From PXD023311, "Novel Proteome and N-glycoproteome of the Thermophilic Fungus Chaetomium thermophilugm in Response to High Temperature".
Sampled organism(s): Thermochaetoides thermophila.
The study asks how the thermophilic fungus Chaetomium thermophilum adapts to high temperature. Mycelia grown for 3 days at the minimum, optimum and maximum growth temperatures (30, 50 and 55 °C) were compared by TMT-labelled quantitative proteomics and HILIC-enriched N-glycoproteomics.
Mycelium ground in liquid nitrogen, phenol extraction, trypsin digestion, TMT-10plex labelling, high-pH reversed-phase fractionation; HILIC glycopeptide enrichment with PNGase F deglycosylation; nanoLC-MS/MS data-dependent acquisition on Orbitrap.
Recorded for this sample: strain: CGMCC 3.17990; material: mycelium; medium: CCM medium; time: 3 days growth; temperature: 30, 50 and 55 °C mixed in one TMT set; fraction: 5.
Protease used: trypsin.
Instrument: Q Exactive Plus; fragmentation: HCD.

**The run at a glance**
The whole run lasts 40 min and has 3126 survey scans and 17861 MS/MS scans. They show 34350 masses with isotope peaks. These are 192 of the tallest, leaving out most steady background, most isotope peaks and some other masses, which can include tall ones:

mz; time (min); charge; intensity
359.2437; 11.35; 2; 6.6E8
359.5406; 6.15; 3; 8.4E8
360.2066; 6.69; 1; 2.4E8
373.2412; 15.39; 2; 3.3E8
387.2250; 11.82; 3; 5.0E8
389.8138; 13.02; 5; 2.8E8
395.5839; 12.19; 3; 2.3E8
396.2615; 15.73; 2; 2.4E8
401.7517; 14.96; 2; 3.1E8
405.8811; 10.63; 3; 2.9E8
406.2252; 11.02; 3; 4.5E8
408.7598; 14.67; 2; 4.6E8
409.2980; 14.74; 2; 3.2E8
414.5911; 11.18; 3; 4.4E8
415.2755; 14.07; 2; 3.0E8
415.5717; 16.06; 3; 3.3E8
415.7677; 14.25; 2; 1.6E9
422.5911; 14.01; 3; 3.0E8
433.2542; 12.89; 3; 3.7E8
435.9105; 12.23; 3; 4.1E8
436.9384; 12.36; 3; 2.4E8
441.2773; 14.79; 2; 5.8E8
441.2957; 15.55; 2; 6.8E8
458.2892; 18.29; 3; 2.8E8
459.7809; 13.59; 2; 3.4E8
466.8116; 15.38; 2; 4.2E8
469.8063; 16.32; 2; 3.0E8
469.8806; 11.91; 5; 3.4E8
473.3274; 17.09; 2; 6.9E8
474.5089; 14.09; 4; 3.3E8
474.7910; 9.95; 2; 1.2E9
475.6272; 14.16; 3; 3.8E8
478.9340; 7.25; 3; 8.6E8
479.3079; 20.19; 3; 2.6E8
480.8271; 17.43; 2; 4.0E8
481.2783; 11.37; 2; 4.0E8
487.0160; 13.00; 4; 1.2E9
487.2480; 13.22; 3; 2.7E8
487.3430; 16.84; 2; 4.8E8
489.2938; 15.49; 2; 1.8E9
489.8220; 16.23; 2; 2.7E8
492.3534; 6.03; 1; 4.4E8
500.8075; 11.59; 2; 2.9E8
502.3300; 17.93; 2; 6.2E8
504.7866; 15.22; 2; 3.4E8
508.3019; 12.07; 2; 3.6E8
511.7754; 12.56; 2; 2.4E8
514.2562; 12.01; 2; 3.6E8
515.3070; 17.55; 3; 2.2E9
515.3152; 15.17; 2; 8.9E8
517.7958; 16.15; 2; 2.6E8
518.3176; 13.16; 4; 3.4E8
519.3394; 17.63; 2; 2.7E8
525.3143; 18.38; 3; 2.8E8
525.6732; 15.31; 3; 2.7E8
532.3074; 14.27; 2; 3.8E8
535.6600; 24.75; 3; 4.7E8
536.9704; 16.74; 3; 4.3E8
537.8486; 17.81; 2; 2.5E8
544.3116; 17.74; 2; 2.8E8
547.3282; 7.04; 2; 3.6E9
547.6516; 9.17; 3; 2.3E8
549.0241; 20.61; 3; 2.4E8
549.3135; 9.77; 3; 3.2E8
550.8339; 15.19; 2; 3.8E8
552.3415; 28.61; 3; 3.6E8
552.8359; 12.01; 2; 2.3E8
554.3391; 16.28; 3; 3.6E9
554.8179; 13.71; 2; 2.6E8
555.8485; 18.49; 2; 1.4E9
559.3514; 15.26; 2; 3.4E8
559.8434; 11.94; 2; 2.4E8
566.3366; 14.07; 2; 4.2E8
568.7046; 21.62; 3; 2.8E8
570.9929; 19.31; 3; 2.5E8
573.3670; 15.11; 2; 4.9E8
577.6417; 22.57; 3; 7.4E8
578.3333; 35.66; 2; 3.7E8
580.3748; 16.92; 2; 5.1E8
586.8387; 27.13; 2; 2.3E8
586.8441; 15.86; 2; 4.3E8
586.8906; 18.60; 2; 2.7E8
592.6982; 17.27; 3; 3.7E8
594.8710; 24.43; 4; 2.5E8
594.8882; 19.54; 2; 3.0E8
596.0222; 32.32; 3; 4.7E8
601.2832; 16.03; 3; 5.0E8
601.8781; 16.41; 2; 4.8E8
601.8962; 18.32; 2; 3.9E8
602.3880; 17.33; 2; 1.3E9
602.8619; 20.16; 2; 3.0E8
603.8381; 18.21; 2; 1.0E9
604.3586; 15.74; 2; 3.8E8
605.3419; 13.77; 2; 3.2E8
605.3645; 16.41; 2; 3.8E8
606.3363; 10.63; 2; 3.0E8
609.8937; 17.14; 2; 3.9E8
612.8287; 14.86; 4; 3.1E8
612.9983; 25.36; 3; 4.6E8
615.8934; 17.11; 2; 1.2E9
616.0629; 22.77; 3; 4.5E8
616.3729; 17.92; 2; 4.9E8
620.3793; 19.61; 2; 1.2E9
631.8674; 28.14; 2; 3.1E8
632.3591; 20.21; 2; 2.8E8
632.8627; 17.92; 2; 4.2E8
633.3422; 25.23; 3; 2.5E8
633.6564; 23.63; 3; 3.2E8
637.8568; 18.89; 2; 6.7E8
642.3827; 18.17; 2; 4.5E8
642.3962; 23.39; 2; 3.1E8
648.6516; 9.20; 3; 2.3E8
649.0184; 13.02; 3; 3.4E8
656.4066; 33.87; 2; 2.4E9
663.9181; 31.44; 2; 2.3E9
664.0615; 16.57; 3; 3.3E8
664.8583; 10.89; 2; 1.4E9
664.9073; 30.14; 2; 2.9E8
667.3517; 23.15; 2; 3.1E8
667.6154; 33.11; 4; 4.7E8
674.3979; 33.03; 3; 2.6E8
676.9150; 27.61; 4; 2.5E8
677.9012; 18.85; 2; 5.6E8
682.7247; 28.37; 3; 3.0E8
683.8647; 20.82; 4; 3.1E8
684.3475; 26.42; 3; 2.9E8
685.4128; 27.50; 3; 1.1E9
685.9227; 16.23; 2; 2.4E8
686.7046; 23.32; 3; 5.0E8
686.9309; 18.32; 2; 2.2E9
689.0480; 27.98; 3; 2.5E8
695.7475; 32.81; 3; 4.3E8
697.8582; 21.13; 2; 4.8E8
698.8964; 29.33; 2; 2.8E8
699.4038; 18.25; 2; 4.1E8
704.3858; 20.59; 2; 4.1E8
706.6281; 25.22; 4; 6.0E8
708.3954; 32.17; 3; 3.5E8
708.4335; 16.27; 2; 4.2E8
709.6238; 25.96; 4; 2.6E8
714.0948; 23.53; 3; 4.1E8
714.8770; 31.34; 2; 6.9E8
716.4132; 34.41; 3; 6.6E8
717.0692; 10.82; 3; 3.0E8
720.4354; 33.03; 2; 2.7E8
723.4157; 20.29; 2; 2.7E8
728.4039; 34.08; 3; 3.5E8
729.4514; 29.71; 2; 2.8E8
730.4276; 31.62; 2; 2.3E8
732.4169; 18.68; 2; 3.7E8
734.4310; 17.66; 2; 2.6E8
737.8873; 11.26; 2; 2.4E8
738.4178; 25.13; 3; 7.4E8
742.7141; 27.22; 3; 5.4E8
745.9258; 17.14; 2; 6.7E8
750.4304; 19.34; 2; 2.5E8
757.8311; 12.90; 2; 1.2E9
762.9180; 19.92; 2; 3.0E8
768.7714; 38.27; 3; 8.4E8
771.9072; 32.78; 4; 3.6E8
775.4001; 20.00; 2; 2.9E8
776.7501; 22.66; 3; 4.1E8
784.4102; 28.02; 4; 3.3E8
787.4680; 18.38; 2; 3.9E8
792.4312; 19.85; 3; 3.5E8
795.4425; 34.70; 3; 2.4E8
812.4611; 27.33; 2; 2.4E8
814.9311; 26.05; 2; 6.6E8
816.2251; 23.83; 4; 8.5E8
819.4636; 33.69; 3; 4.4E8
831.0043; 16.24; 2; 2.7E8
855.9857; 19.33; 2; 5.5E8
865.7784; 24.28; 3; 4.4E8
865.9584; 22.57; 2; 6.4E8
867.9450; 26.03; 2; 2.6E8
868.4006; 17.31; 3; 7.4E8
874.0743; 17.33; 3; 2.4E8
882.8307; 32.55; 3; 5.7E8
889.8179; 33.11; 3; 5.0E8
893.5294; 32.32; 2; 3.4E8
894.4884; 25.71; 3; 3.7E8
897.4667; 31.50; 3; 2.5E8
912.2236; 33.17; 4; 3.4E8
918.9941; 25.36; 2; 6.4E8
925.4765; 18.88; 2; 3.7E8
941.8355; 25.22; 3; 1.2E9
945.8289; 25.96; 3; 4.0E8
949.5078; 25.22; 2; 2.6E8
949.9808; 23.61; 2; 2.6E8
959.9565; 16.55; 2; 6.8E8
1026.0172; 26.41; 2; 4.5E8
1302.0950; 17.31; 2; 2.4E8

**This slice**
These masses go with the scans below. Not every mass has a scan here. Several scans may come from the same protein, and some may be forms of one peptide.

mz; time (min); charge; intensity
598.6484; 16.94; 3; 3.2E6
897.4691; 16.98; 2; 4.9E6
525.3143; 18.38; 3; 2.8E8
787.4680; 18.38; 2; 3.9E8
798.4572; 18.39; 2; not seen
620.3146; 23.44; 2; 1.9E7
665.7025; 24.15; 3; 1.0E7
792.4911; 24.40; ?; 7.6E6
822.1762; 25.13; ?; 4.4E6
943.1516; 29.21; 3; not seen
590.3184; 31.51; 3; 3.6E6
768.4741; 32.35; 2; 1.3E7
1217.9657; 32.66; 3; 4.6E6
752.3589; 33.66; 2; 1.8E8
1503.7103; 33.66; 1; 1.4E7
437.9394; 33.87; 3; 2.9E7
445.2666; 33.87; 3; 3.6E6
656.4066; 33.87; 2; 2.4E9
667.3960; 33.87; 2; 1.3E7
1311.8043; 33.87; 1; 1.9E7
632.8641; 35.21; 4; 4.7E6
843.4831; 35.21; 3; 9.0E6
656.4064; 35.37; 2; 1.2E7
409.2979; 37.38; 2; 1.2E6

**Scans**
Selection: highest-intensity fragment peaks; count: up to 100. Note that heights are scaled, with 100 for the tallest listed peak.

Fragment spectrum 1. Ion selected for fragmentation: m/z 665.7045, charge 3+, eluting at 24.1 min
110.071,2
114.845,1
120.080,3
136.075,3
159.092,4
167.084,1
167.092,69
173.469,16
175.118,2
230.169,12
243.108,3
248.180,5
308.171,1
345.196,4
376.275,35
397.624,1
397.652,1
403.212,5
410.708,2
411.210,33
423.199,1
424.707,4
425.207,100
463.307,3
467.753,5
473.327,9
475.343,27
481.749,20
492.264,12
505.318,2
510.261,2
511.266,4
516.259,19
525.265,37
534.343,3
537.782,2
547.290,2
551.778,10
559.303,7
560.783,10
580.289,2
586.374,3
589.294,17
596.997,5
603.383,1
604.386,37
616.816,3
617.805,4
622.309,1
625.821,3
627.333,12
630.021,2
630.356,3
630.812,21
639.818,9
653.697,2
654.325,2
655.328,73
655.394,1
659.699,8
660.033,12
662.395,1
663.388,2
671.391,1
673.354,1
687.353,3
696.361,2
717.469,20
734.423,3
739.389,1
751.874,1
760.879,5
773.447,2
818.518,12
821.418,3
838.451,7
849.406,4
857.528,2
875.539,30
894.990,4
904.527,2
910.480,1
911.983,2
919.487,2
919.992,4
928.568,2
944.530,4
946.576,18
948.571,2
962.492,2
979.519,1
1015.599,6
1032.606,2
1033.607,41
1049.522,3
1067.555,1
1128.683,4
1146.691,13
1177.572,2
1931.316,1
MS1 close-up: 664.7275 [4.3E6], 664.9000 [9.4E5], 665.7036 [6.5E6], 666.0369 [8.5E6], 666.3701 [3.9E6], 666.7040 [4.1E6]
Assigned peaks: 110.071 is Imm-H | 120.080 is Imm-F | 136.075 is Imm-Y | 230.169 is tag ion | 308.171 is internal H[Carbamidomethyl]L | 345.196 is b1+ | 376.275 is y1+ | 425.207 is b4++ | 475.343 is y2+ | 481.749 is b5++ | 492.264 is b2+ | 516.259 is b6-H2O++ | 525.265 is b6++ | 551.778 is b7-H2O++ | 560.783 is b7++ | 580.289 is b8-H2O++ | 586.374 is y3-H2O+ | 589.294 is b8++ | 604.386 is y3+ | 627.333 is a3+ | 630.812 is b9-H2O++ | 639.818 is b9++ | 655.328 is b3+ | 659.699 is precursor-H2O+++ | 660.033 is precursor-H2O+++ iso1 | 687.353 is b10-H2O++ | 696.361 is b10++ | 717.469 is y4+ | 751.874 is b11-H2O++ | 760.879 is b11++ | 818.518 is y5+ | 821.418 is a4+ | 849.406 is b4+ | 857.528 is y6-H2O+ | 875.539 is y6+ | 928.568 is y7-H2O+ | 946.576 is y7+ | 962.492 is b5+ | 1015.599 is y8-H2O+ | 1033.607 is y8+ | 1049.522 is b6+ | 1128.683 is y9-H2O+ | 1146.691 is y9+ | 1177.572 is b8+
Sequence: [TMT6plex]-DFYH[Carbamidomethyl]LSAGTIEVK[TMT6plex], probability 0.90

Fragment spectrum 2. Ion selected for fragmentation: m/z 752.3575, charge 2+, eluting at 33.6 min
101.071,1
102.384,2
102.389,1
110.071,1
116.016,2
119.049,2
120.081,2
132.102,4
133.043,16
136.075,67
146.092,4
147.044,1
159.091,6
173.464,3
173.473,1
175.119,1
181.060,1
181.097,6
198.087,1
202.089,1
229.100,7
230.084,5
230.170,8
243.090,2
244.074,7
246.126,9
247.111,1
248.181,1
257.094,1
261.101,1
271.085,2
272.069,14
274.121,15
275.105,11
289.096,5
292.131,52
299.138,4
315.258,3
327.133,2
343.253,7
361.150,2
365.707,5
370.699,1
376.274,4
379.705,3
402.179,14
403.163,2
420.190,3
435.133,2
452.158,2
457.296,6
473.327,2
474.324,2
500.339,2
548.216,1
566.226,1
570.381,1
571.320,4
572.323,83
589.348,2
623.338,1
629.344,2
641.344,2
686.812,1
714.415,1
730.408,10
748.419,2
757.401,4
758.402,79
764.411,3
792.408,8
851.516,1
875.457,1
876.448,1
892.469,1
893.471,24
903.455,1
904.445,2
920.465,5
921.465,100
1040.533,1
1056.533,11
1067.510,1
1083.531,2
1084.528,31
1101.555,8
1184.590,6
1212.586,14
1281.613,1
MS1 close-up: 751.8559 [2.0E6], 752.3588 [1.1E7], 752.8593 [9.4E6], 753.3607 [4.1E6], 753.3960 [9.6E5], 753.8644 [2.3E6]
Assigned peaks: 101.071 is Imm-Q | 132.102 is y1+ | 133.043 is Imm-C(cam) | 136.075 is Imm-Y | 159.091 is Imm-W | 230.170 is tag ion | 261.101 is internal QC[Carbamidomethyl]-CO | 274.121 is y2-H2O+ | 289.096 is internal QC[Carbamidomethyl] | 292.131 is y2+ | 299.138 is internal YY-CO | 315.258 is a1+ | 327.133 is internal YY | 343.253 is b1+ | 402.179 is y3-H2O+ | 403.163 is y3-NH3+ | 420.190 is y3+ | 452.158 is internal YQC[Carbamidomethyl] | 457.296 is b2+ | 566.226 is y4-NH3+ | 572.323 is b3+ | 730.408 is a4+ | 758.402 is b4+ | 893.471 is a5+ | 903.455 is b5-H2O+ | 904.445 is b5-NH3+ | 921.465 is b5+ | 1056.533 is a6+ | 1067.510 is b6-NH3+ | 1084.528 is b6+ | 1184.590 is a7+ | 1212.586 is b7+
Sequence: [TMT6plex]-LNDWYYQC[Carbamidomethyl]L, probability 0.99

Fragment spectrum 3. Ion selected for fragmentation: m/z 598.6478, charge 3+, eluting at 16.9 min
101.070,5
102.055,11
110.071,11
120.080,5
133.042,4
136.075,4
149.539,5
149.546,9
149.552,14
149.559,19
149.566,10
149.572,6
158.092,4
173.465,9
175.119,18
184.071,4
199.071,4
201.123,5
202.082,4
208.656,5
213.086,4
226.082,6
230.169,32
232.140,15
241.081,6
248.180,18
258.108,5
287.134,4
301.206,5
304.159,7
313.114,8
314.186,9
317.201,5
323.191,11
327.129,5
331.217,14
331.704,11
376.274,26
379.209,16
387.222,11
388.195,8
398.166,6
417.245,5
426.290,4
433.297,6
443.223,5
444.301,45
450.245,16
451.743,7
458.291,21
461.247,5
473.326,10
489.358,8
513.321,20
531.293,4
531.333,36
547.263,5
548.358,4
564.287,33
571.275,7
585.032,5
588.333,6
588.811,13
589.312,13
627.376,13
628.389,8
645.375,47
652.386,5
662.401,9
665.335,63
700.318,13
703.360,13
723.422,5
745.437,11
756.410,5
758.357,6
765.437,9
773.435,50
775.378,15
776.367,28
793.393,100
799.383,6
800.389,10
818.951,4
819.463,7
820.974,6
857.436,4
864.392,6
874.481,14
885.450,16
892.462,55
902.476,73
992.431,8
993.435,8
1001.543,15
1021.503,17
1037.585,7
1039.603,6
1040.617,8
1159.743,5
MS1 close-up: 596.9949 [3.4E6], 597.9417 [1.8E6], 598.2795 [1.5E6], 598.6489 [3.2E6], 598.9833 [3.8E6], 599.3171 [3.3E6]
Assigned peaks: 101.070 is Imm-Q | 102.055 is Imm-E | 120.080 is Imm-F | 158.092 is y1-NH3+ | 175.119 is y1+ | 184.071 is internal SN-H2O | 201.123 is internal LS | 202.082 is internal SN | 230.169 is tag ion | 232.140 is y2+ | 258.108 is internal QE | 287.134 is internal TNA | 331.217 is b1+ | 379.209 is y3+ | 388.195 is y7-H2O++ | 426.290 is b2-H2O+ | 443.223 is internal LSNQ | 444.301 is b2+ | 450.245 is y4+ | 513.321 is b3-H2O+ | 531.333 is b3+ | 547.263 is y5-NH3+ | 564.287 is y5+ | 645.375 is b4+ | 665.335 is y6+ | 745.437 is a5+ | 756.410 is b5-NH3+ | 773.435 is b5+ | 775.378 is y7-H2O+ | 776.367 is y7-NH3+ | 793.393 is y7+ | 874.481 is a6+ | 885.450 is b6-NH3+ | 892.462 is y8+ | 902.476 is b6+ | 1001.543 is b7+ | 1021.503 is y9+
Sequence: [TMT6plex]-TLSNQEVQTNAFGR, probability 0.99

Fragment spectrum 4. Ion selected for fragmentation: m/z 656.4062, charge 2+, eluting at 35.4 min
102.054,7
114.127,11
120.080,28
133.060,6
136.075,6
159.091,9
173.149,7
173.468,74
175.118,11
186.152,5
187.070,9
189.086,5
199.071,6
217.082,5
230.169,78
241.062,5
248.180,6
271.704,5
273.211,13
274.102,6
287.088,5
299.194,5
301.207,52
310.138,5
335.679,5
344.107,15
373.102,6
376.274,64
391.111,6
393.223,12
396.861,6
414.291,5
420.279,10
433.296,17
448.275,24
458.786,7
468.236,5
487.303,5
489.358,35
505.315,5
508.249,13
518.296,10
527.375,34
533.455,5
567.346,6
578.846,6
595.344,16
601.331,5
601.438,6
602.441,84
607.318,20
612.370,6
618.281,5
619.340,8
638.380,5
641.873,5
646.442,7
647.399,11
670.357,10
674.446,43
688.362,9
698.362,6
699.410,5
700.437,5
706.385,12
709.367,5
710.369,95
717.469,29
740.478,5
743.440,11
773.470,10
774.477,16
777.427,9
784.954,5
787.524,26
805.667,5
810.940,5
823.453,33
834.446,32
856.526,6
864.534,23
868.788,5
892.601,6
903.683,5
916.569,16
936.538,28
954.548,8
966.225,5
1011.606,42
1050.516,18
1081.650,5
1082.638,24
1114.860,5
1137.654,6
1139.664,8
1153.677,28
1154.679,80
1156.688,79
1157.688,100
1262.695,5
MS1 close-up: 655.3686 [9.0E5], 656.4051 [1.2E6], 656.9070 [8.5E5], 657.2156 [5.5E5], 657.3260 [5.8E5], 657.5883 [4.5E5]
Assigned peaks: 120.080 is Imm-F | 230.169 is tag ion | 273.211 is a1+ | 301.207 is b1+ | 376.274 is y1+ | 420.279 is a2+ | 448.275 is b2+ | 489.358 is y2+ | 567.346 is a3+ | 595.344 is b3+ | 602.441 is y3+ | 647.399 is precursor-H2O++ | 700.437 is y4-NH3+ | 710.369 is b4+ | 717.469 is y4+ | 823.453 is b5+ | 864.534 is y5+ | 936.538 is b6+ | 1011.606 is y6+
Sequence: [TMT6plex]-AFFDLLK[TMT6plex], probability 0.99

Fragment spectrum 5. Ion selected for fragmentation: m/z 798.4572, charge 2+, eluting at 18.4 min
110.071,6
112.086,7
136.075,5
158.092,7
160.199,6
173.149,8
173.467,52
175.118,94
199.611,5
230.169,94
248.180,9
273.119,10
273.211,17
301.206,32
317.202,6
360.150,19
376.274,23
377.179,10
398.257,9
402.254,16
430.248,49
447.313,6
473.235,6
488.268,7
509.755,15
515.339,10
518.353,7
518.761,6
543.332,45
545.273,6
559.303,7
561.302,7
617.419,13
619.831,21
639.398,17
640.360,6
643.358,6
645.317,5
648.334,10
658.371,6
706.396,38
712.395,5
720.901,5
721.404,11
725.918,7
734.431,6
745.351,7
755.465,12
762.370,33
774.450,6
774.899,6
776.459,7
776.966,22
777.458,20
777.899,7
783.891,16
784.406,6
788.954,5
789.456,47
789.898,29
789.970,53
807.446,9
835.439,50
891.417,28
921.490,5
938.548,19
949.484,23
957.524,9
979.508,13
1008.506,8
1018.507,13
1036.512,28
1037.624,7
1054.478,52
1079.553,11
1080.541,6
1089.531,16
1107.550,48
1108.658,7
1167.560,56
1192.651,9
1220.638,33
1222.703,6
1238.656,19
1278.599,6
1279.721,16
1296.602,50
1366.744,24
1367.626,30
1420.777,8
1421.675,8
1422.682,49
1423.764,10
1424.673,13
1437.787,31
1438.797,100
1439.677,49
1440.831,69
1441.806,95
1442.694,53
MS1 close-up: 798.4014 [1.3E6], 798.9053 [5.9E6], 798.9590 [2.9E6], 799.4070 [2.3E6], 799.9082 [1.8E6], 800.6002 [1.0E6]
Assigned peaks: 230.169 is tag ion | 317.202 is b1+ | 376.274 is y1+ | 447.313 is y2+ | 488.268 is b3+ | 518.353 is y3+ | 559.303 is b4+ | 617.419 is y4+ | 640.360 is y11++ | 658.371 is b5+ | 789.456 is precursor-H2O++ | 938.548 is y7+ | 979.508 is b8+ | 1037.624 is y8+ | 1108.658 is y9+ | 1192.651 is a11+ | 1220.638 is b11+ | 1222.703 is y10+ | 1279.721 is y11+
Sequence: [TMT6plex]-SGNAVGLEVAAK[TMT6plex] plus a sodium ion in place of a proton (+21.982 Da), site not determined, probability 0.40; none of these, probability 0.60

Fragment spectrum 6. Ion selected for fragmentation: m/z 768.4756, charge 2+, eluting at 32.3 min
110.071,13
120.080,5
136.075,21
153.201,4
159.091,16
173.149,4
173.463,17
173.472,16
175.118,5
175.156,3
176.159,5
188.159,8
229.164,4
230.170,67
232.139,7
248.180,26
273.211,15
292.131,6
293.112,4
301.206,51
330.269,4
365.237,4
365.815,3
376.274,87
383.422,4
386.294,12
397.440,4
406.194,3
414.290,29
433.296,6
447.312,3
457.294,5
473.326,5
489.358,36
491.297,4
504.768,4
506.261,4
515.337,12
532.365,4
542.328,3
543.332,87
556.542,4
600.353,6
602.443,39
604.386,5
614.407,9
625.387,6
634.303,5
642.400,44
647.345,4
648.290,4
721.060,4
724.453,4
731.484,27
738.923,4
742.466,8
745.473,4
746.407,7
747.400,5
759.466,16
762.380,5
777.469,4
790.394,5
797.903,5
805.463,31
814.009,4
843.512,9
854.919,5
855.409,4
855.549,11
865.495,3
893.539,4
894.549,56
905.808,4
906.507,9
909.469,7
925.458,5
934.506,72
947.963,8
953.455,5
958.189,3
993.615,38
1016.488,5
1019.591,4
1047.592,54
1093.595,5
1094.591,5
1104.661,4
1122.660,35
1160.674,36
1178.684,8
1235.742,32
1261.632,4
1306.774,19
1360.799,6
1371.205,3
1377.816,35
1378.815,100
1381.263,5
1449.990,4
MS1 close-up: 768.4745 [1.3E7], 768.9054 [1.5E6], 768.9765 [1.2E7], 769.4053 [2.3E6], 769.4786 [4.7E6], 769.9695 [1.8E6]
Assigned peaks: 136.075 is Imm-Y | 230.170 is tag ion | 273.211 is a1+ | 293.112 is internal YE | 301.206 is b1+ | 376.274 is y1+ | 386.294 is a2+ | 406.194 is internal YEL | 414.290 is b2+ | 489.358 is y2+ | 515.337 is a3+ | 543.332 is b3+ | 602.443 is y3+ | 614.407 is a4+ | 642.400 is b4+ | 731.484 is y4+ | 759.466 is precursor-H2O++ | 777.469 is a5+ | 805.463 is b5+ | 894.549 is y5+ | 906.507 is a6+ | 934.506 is b6+ | 993.615 is y6+ | 1019.591 is a7+ | 1047.592 is b7+ | 1122.660 is y7+ | 1160.674 is b8+ | 1235.742 is y8+
Sequence: [TMT6plex]-ALEVYELIK[TMT6plex], probability 0.99

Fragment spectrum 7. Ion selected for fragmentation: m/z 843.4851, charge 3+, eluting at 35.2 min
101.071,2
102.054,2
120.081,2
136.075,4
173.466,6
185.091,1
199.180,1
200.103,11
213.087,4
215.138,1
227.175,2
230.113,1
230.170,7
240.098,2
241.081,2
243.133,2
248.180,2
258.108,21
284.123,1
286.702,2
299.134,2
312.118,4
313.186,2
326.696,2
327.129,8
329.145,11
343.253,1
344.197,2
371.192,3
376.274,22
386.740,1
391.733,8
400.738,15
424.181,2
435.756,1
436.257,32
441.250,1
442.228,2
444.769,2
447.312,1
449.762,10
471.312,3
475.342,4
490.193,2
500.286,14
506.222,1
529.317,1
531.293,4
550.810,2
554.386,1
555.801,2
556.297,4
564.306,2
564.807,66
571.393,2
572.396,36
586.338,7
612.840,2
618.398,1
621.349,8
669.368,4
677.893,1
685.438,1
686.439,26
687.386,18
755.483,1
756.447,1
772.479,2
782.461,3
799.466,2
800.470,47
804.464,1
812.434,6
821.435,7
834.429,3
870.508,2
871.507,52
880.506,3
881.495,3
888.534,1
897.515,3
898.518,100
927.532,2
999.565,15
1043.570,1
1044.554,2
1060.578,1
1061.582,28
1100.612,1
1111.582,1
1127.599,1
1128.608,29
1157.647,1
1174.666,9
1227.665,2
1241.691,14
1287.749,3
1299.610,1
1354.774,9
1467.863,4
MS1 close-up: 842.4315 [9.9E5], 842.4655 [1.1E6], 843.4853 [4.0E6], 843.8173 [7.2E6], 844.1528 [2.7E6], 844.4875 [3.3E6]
Assigned peaks: 101.071 is Imm-Q | 102.054 is Imm-E | 136.075 is Imm-Y | 185.091 is internal PD-CO | 199.180 is internal LL-CO | 200.103 is internal AQ | 213.087 is internal PD | 215.138 is internal TL | 227.175 is internal LL | 230.113 is internal QE-CO | 230.170 is tag ion | 240.098 is internal QE-H2O | 243.133 is internal EL | 258.108 is internal QE | 286.702 is y3++ | 313.186 is internal LAQ | 327.129 is internal PDN | 329.145 is internal AQE | 371.192 is internal QEL | 376.274 is y1+ | 424.181 is internal PDNP | 441.250 is y6-NH3++ | 442.228 is internal LAQE | 449.762 is y6++ | 471.312 is b3+ | 475.342 is y2+ | 490.193 is internal YPDN | 531.293 is y7++ | 554.386 is y3-H2O+ | 572.396 is y3+ | 586.338 is b4+ | 686.439 is y4+ | 687.386 is b5+ | 772.479 is a6+ | 782.461 is b6-H2O+ | 800.470 is b6+ | 871.507 is b7+ | 880.506 is y6-H2O+ | 881.495 is y6-NH3+ | 898.518 is y6+ | 999.565 is b8+ | 1043.570 is y7-H2O+ | 1044.554 is y7-NH3+ | 1061.582 is y7+ | 1100.612 is a9+ | 1111.582 is b9-NH3+ | 1128.608 is b9+ | 1157.647 is y8-NH3+ | 1174.666 is y8+ | 1241.691 is b10+ | 1287.749 is y9+ | 1354.774 is b11+ | 1467.863 is b12+
Sequence: [TMT6plex]-GLADTLAQELLLYPDNPVK[TMT6plex], probability 0.99

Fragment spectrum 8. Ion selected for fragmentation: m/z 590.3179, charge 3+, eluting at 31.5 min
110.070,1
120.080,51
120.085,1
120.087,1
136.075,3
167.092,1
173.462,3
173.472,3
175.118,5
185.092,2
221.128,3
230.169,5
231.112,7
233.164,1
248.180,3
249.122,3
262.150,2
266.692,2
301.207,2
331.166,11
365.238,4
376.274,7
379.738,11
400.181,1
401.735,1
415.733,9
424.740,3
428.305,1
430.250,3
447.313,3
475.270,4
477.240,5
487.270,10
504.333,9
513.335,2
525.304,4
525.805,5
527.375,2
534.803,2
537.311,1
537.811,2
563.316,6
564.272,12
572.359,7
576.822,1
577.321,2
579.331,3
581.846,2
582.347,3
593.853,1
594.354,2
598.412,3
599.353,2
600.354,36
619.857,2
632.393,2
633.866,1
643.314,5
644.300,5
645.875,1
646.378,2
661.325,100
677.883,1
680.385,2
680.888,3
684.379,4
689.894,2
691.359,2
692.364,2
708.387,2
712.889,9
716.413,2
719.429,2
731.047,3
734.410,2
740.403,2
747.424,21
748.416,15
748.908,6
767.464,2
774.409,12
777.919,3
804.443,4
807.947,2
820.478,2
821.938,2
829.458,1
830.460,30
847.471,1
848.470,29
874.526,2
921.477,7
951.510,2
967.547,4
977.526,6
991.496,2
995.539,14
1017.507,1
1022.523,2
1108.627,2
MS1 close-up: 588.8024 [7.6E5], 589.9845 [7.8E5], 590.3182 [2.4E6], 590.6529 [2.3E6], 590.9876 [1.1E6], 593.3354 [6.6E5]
Assigned peaks: 120.080 is Imm-F | 175.118 is y1+ | 185.092 is internal PS | 221.128 is internal FT-CO | 230.169 is tag ion | 231.112 is internal FT-H2O | 249.122 is internal FT | 262.150 is y2+ | 301.207 is b1+ | 331.166 is y6++ | 400.181 is internal PSSQ | 430.250 is b2+ | 477.240 is y4+ | 487.270 is b3+ | 564.272 is y5+ | 572.359 is a4+ | 582.347 is b4-H2O+ | 600.354 is b4+ | 643.314 is y6-H2O+ | 644.300 is y6-NH3+ | 661.325 is y6+ | 719.429 is a5+ | 747.424 is b5+ | 774.409 is y7+ | 820.478 is a6+ | 830.460 is b6-H2O+ | 848.470 is b6+ | 921.477 is y8+ | 967.547 is a7+ | 977.526 is b7-H2O+ | 995.539 is b7+ | 1022.523 is y9+ | 1108.627 is b8+
Sequence: [TMT6plex]-AEGIFTFLPSSQSR, probability 0.99

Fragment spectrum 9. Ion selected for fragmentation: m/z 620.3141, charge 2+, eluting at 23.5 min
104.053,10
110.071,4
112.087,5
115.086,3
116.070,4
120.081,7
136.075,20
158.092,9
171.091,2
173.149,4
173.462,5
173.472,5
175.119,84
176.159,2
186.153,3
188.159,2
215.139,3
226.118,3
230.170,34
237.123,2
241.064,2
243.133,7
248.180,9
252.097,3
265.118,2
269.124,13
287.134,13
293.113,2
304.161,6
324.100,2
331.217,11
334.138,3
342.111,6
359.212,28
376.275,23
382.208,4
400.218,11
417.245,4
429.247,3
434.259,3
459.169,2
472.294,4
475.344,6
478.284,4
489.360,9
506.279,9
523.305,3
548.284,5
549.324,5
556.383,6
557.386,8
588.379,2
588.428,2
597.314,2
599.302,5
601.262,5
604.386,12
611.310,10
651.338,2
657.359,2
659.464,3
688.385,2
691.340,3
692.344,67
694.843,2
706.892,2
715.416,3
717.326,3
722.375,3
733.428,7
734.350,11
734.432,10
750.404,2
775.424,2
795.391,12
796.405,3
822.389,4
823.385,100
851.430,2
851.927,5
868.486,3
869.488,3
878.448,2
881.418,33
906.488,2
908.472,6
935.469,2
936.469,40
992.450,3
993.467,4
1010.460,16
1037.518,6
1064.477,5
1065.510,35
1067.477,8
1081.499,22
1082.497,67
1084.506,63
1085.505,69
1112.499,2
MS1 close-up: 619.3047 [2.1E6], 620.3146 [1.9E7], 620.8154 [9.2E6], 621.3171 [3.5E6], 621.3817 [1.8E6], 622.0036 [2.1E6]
Assigned peaks: 104.053 is Imm-M | 112.087 is Imm-R-NH3 | 120.081 is Imm-F | 158.092 is y1-NH3+ | 175.119 is y1+ | 215.139 is internal LE-CO | 230.170 is tag ion | 243.133 is internal LE | 287.134 is y2-NH3+ | 304.161 is y2+ | 331.217 is a1+ | 334.138 is internal FDA | 359.212 is b1+ | 400.218 is y3-NH3+ | 417.245 is y3+ | 478.284 is a2+ | 506.279 is b2+ | 548.284 is y4+ | 611.310 is precursor-H2O++ | 692.344 is b4+ | 717.326 is y6-NH3+ | 734.350 is y6+ | 795.391 is a5+ | 823.385 is b5+ | 881.418 is y7+ | 908.472 is a6+ | 936.469 is b6+ | 1037.518 is a7+ | 1065.510 is b7+
Sequence: [TMT6plex]-EFDAMLER, probability 0.98

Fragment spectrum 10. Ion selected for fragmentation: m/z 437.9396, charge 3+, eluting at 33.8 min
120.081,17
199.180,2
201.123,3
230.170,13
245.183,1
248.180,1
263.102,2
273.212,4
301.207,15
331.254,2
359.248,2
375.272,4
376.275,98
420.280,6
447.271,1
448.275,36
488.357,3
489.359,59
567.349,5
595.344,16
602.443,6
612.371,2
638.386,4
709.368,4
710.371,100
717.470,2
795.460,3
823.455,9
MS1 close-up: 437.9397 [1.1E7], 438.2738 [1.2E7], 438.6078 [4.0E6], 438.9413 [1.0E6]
The same neutral mass as scan 4, in a different charge state, but 2 min earlier. Shared peaks include that scan's b2+, b3+, b4+, b5+, y1+, y2+, y3+ and y4+.
Assigned peaks: 120.081 is Imm-F | 230.170 is tag ion | 245.183 is y2++ | 263.102 is internal FD | 273.212 is a1+ | 301.207 is b1+ | 359.248 is y1-NH3+ | 376.275 is y1+ | 420.280 is a2+ | 448.275 is b2+ | 489.359 is y2+ | 567.349 is a3+ | 595.344 is b3+ | 602.443 is y3+ | 710.371 is b4+ | 717.470 is y4+ | 795.460 is a5+ | 823.455 is b5+
Sequence: [TMT6plex]-AFFDLLK[TMT6plex], probability 0.99

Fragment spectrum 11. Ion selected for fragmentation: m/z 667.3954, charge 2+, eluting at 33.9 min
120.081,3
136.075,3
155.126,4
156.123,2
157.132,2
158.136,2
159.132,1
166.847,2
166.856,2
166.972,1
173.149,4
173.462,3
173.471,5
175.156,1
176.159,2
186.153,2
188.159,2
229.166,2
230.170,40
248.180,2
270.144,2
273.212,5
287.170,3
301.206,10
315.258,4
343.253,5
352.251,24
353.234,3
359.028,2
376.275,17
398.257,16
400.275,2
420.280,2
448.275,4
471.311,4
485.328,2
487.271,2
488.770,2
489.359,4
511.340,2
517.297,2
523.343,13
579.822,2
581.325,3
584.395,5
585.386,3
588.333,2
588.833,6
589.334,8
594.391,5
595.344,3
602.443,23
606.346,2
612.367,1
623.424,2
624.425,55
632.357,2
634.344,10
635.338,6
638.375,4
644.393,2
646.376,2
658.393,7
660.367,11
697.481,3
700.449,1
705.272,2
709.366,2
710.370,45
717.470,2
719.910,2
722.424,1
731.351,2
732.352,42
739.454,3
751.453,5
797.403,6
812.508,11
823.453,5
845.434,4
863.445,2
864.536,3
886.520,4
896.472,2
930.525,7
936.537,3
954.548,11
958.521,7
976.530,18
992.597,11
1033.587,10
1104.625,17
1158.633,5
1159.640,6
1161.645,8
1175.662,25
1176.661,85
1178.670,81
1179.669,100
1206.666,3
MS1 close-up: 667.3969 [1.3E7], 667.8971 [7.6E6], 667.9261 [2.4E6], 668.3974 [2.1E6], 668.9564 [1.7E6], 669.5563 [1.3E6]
Compared with scan 4, this peptide measures about 21.98 Da heavier. The peaks in common include that scan's b1+, b2+, b3+, y1+, y2+ and y3+. Shifted by that mass: scan 4's b4+ to 732.352, b5+ to 845.434, b6+ to 958.521, y4+ to 739.454, y5+ to 886.520.
Assigned peaks: 120.081 is Imm-F | 230.170 is tag ion | 273.212 is a1+ | 301.206 is b1+ | 376.275 is y1+ | 420.280 is a2+ | 448.275 is b2+ | 489.359 is y2+ | 517.297 is y6++ | 595.344 is b3+ | 602.443 is y3+ | 658.393 is precursor-H2O++ | 722.424 is y4-NH3+ | 732.352 is b4+ | 739.454 is y4+ | 845.434 is b5+ | 886.520 is y5+ | 930.525 is a6+ | 958.521 is b6+ | 1033.587 is y6+
Sequence: [TMT6plex]-AFFDLLK[TMT6plex] and a sodium ion in place of a proton (+21.982 Da), position not fixed by the fragments, probability 0.90

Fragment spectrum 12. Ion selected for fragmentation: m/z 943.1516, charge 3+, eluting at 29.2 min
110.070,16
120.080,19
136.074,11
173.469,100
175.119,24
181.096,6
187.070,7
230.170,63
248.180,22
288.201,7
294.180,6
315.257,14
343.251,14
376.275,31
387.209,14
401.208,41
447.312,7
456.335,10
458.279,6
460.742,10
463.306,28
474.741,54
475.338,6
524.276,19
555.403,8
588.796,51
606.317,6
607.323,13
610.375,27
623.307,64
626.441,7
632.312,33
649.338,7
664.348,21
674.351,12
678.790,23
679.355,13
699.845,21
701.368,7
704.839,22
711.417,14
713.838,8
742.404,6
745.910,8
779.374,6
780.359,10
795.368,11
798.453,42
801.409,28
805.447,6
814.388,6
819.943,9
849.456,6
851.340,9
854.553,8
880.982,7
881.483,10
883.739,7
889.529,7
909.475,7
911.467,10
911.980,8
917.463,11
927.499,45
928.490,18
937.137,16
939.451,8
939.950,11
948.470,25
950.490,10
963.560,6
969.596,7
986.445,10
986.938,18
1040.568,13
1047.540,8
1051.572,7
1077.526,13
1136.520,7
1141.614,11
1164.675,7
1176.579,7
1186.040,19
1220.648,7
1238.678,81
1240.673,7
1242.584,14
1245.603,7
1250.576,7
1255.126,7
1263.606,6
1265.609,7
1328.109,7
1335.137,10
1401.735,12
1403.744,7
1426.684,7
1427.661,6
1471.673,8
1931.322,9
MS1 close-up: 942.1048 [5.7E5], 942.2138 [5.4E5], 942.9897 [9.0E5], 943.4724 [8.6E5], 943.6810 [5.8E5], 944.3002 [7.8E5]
Assigned peaks: 110.070 is Imm-H | 120.080 is Imm-F | 136.074 is Imm-Y | 230.170 is tag ion | 376.275 is y1+ | 401.208 is b5++ | 463.306 is y2+ | 474.741 is b6++ | 524.276 is b7++ | 588.796 is b8++ | 607.323 is b3+ | 610.375 is y3+ | 623.307 is b9-H2O++ | 632.312 is b9++ | 664.348 is b4+ | 701.368 is y10++ | 704.839 is b10-H2O++ | 711.417 is y4+ | 713.838 is b10++ | 779.374 is y18+++ | 795.368 is b11++ | 798.453 is y5+ | 801.409 is b5+ | 909.475 is y6-H2O+ | 927.499 is y6+ | 937.137 is precursor-H2O+++ | 948.470 is b6+ | 1040.568 is y7+ | 1047.540 is b7+ | 1141.614 is y8+ | 1176.579 is b8+ | 1238.678 is y9+ | 1245.603 is b9-H2O+ | 1263.606 is b9+ | 1401.735 is y10+ | 1426.684 is b10+
Sequence: [TMT6plex]-YVDGHFVESYYPTIESTFSK[TMT6plex], probability 0.90

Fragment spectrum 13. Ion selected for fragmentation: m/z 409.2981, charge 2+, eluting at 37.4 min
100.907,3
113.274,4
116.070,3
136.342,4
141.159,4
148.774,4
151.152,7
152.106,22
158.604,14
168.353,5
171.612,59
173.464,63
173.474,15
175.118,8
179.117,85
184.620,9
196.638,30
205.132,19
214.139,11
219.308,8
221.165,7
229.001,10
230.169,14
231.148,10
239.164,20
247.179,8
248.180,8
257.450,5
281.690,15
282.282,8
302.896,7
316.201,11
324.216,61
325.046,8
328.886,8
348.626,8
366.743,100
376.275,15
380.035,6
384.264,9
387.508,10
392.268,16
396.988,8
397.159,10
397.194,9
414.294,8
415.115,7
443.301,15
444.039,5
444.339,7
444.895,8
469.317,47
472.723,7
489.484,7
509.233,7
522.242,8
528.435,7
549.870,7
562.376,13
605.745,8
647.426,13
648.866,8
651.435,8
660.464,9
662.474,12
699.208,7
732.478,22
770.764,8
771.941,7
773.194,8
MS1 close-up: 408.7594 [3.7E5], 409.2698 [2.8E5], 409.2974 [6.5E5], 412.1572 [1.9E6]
Assigned peaks: no ion series assigned
Sequence: unidentified

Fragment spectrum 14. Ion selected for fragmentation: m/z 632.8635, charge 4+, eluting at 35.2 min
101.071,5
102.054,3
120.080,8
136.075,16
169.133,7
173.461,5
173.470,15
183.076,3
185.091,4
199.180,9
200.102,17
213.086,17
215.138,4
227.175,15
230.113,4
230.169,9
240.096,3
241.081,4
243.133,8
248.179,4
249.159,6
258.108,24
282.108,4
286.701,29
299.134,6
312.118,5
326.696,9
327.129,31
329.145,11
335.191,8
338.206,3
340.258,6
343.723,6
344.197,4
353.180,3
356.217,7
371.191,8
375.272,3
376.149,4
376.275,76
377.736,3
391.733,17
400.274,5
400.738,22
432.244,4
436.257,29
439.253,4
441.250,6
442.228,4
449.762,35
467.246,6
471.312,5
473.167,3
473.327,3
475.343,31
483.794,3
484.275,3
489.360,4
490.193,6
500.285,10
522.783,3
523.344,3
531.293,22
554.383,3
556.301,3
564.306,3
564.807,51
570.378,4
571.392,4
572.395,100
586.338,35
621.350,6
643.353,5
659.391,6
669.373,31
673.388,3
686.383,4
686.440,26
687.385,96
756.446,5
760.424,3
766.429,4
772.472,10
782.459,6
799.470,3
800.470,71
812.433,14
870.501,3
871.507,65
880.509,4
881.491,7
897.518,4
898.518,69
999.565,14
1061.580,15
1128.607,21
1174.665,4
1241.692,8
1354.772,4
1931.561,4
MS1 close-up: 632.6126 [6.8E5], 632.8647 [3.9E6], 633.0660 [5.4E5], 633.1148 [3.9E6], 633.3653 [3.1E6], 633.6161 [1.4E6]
The same neutral mass as scan 7, at another charge and at about the same time. Shared peaks include that scan's y3+, y3++, y4+, y6+, y6++, y7+, y7++ and y8+.
Assigned peaks: 101.071 is Imm-Q | 102.054 is Imm-E | 136.075 is Imm-Y | 185.091 is internal PD-CO | 199.180 is internal LL-CO | 200.102 is internal AQ | 213.086 is internal PD | 215.138 is internal TL | 227.175 is internal LL | 230.113 is internal QE-CO | 230.169 is tag ion | 240.096 is internal QE-H2O | 243.133 is internal EL | 258.108 is internal QE | 286.701 is y3++ | 327.129 is internal PDN | 329.145 is internal AQE | 338.206 is internal ELL-H2O | 340.258 is internal LLL | 343.723 is y4++ | 353.180 is internal QEL-H2O | 356.217 is internal ELL | 371.191 is internal QEL | 376.149 is internal YPD | 376.275 is y1+ | 400.274 is b2+ | 441.250 is y6-NH3++ | 442.228 is internal LAQE | 449.762 is y6++ | 471.312 is b3+ | 475.343 is y2+ | 484.275 is internal QELL | 490.193 is internal YPDN | 522.783 is y7-NH3++ | 531.293 is y7++ | 554.383 is y3-H2O+ | 572.395 is y3+ | 586.338 is b4+ | 659.391 is a5+ | 669.373 is b5-H2O+ | 686.440 is y4+ | 687.385 is b5+ | 772.472 is a6+ | 782.459 is b6-H2O+ | 800.470 is b6+ | 871.507 is b7+ | 880.509 is y6-H2O+ | 881.491 is y6-NH3+ | 898.518 is y6+ | 999.565 is b8+ | 1061.580 is y7+ | 1128.607 is b9+ | 1174.665 is y8+ | 1241.692 is b10+ | 1354.772 is b11+
Sequence: [TMT6plex]-GLADTLAQELLLYPDNPVK[TMT6plex], probability 0.99

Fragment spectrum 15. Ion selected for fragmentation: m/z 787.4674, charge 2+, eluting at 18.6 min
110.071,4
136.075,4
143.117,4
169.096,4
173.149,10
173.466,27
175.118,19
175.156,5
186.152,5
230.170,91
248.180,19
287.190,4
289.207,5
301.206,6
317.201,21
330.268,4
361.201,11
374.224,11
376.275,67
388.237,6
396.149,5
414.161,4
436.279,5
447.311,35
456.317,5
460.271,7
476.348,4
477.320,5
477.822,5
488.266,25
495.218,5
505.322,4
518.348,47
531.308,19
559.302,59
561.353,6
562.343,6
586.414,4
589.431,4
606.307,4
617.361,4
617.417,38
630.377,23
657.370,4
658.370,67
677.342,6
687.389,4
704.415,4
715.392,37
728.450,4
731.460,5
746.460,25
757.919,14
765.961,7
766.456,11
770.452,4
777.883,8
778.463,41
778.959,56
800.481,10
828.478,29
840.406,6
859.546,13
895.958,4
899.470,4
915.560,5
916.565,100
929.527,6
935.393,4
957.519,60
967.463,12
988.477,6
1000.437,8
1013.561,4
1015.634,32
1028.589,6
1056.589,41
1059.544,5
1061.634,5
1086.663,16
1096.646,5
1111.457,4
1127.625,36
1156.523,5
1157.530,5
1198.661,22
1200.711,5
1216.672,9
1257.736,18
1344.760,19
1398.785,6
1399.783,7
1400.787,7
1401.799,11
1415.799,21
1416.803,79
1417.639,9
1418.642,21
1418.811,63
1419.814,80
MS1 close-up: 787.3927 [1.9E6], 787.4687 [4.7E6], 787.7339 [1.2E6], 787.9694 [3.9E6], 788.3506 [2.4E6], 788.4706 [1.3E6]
Assigned peaks: 230.170 is tag ion | 289.207 is a1+ | 317.201 is b1+ | 374.224 is b2+ | 376.275 is y1+ | 447.311 is y2+ | 460.271 is a3+ | 488.266 is b3+ | 518.348 is y3+ | 531.308 is a4+ | 559.302 is b4+ | 617.417 is y4+ | 630.377 is a5+ | 658.370 is b5+ | 715.392 is b6+ | 728.450 is y5-H2O+ | 746.460 is y5+ | 778.463 is precursor-H2O++ | 778.959 is precursor-NH3++ | 800.481 is a7+ | 828.478 is b7+ | 859.546 is y6+ | 916.565 is y7+ | 929.527 is a8+ | 957.519 is b8+ | 1015.634 is y8+ | 1028.589 is a9+ | 1056.589 is b9+ | 1086.663 is y9+ | 1127.625 is b10+ | 1198.661 is b11+ | 1200.711 is y10+ | 1257.736 is y11+
Sequence: [TMT6plex]-SGNAVGLEVAAK[TMT6plex], probability 0.99

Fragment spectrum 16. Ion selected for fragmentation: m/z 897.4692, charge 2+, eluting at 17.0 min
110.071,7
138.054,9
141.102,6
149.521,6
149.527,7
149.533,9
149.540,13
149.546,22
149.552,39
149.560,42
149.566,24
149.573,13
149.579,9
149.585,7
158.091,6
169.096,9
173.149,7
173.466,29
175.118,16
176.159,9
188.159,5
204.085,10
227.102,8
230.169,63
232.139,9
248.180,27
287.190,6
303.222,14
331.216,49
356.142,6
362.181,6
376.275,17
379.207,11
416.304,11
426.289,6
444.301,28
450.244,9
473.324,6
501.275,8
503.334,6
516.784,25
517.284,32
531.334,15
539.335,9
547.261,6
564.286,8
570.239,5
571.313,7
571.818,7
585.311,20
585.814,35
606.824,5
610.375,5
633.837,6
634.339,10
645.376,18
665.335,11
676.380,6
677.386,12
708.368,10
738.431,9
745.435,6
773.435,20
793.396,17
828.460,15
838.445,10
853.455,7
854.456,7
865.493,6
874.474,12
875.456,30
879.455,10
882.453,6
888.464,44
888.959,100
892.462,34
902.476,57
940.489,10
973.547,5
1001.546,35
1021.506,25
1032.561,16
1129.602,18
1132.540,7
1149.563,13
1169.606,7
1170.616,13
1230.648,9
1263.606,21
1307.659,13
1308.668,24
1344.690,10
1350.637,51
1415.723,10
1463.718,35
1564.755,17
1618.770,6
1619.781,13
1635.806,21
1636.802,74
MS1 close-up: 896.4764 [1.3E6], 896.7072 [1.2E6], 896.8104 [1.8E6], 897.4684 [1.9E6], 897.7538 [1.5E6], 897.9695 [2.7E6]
Same neutral mass as scan 3, at another charge and at about the same time. The peaks in common include scan 3's y2+, y3+, y4+, y5+, y6+, y7+, y8+ and y9+.
Assigned peaks: 158.091 is y1-NH3+ | 175.118 is y1+ | 230.169 is tag ion | 232.139 is y2+ | 303.222 is a1+ | 331.216 is b1+ | 362.181 is y3-NH3+ | 379.207 is y3+ | 416.304 is a2+ | 426.289 is b2-H2O+ | 444.301 is b2+ | 450.244 is y4+ | 503.334 is a3+ | 531.334 is b3+ | 547.261 is y5-NH3+ | 564.286 is y5+ | 645.376 is b4+ | 665.335 is y6+ | 745.435 is a5+ | 773.435 is b5+ | 793.396 is y7+ | 888.464 is precursor-H2O++ | 888.959 is precursor-NH3++ | 892.462 is y8+ | 902.476 is b6+ | 973.547 is a7+ | 1001.546 is b7+ | 1021.506 is y9+ | 1129.602 is b8+ | 1132.540 is y10-NH3+ | 1149.563 is y10+ | 1230.648 is b9+ | 1263.606 is y11+ | 1344.690 is b10+ | 1350.637 is y12+ | 1415.723 is b11+ | 1463.718 is y13+
Sequence: [TMT6plex]-TLSNQEVQTNAFGR, probability 0.99

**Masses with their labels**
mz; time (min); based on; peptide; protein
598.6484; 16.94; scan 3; [TMT6plex]-TLSNQEVQTNAFGR; Zinc finger domain-containing protein (G0S3Q9)
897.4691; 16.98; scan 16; [TMT6plex]-TLSNQEVQTNAFGR; Zinc finger domain-containing protein (G0S3Q9)
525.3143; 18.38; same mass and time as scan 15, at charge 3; [TMT6plex]-SGNAVGLEVAAK[TMT6plex]; Mitochondrial outer membrane protein porin (G0SEB1)
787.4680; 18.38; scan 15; [TMT6plex]-SGNAVGLEVAAK[TMT6plex]; Mitochondrial outer membrane protein porin (G0SEB1)
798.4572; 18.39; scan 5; [TMT6plex]-SGNAVGLEVAAK[TMT6plex] and a sodium ion in place of a proton (+21.982 Da), position not fixed by the fragments (only a guess); Mitochondrial outer membrane protein porin (G0SEB1), if the peptide is right
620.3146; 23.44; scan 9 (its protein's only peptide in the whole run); [TMT6plex]-EFDAMLER; Uncharacterized protein (G0SA34) (rests on one peptide)
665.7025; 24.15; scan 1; [TMT6plex]-DFYH[Carbamidomethyl]LSAGTIEVK[TMT6plex]; Mitochondrial outer membrane protein porin (G0SEB1)
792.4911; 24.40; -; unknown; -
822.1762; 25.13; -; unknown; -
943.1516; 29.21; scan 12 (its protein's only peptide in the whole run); [TMT6plex]-YVDGHFVESYYPTIESTFSK[TMT6plex]; Putative GTP-binding protein (G0S7G1) (rests on one peptide)
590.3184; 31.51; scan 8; [TMT6plex]-AEGIFTFLPSSQSR; Mitochondrial outer membrane protein porin (G0SEB1)
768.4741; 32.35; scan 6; [TMT6plex]-ALEVYELIK[TMT6plex]; Zinc finger domain-containing protein (G0S3Q9)
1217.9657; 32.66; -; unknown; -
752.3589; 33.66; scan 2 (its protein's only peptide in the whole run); [TMT6plex]-LNDWYYQC[Carbamidomethyl]L; Carboxylic ester hydrolase (G0SBZ2) (rests on one peptide)
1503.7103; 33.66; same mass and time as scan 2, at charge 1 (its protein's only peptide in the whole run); [TMT6plex]-LNDWYYQC[Carbamidomethyl]L; Carboxylic ester hydrolase (G0SBZ2) (rests on one peptide)
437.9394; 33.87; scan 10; [TMT6plex]-AFFDLLK[TMT6plex]; Mitochondrial outer membrane protein porin (G0SEB1)
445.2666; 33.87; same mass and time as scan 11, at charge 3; [TMT6plex]-AFFDLLK[TMT6plex] with a sodium ion in place of a proton (+21.982 Da) (unlocalised); Mitochondrial outer membrane protein porin (G0SEB1)
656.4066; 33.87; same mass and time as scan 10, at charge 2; [TMT6plex]-AFFDLLK[TMT6plex]; Mitochondrial outer membrane protein porin (G0SEB1)
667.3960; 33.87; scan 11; [TMT6plex]-AFFDLLK[TMT6plex], carrying a sodium ion in place of a proton (+21.982 Da) at an undetermined site; Mitochondrial outer membrane protein porin (G0SEB1)
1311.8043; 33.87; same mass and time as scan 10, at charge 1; [TMT6plex]-AFFDLLK[TMT6plex]; Mitochondrial outer membrane protein porin (G0SEB1)
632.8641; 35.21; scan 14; [TMT6plex]-GLADTLAQELLLYPDNPVK[TMT6plex]; 3-dehydrosphinganine reductase (G0S4H2)
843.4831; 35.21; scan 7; [TMT6plex]-GLADTLAQELLLYPDNPVK[TMT6plex]; 3-dehydrosphinganine reductase (G0S4H2)
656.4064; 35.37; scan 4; [TMT6plex]-AFFDLLK[TMT6plex]; Mitochondrial outer membrane protein porin (G0SEB1)
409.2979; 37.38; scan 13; unknown; -

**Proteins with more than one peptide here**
- Scans 1, 4, 8, 10, 11 and 15: 4 peptides of Mitochondrial outer membrane protein porin (CTHT_0063120, G0SEB1, Chaetomium thermophilum). These scans cover residues 20-32, 96-109, 126-132 and 213-224 of its 283 residues. Scan 5 may belong here too.
- Scans 3, 6 and 16: 2 peptides of Zinc finger domain-containing protein (CTHT_0030290, G0S3Q9, Chaetomium thermophilum). These scans cover residues 464-472 and 747-760 of its 1046 residues.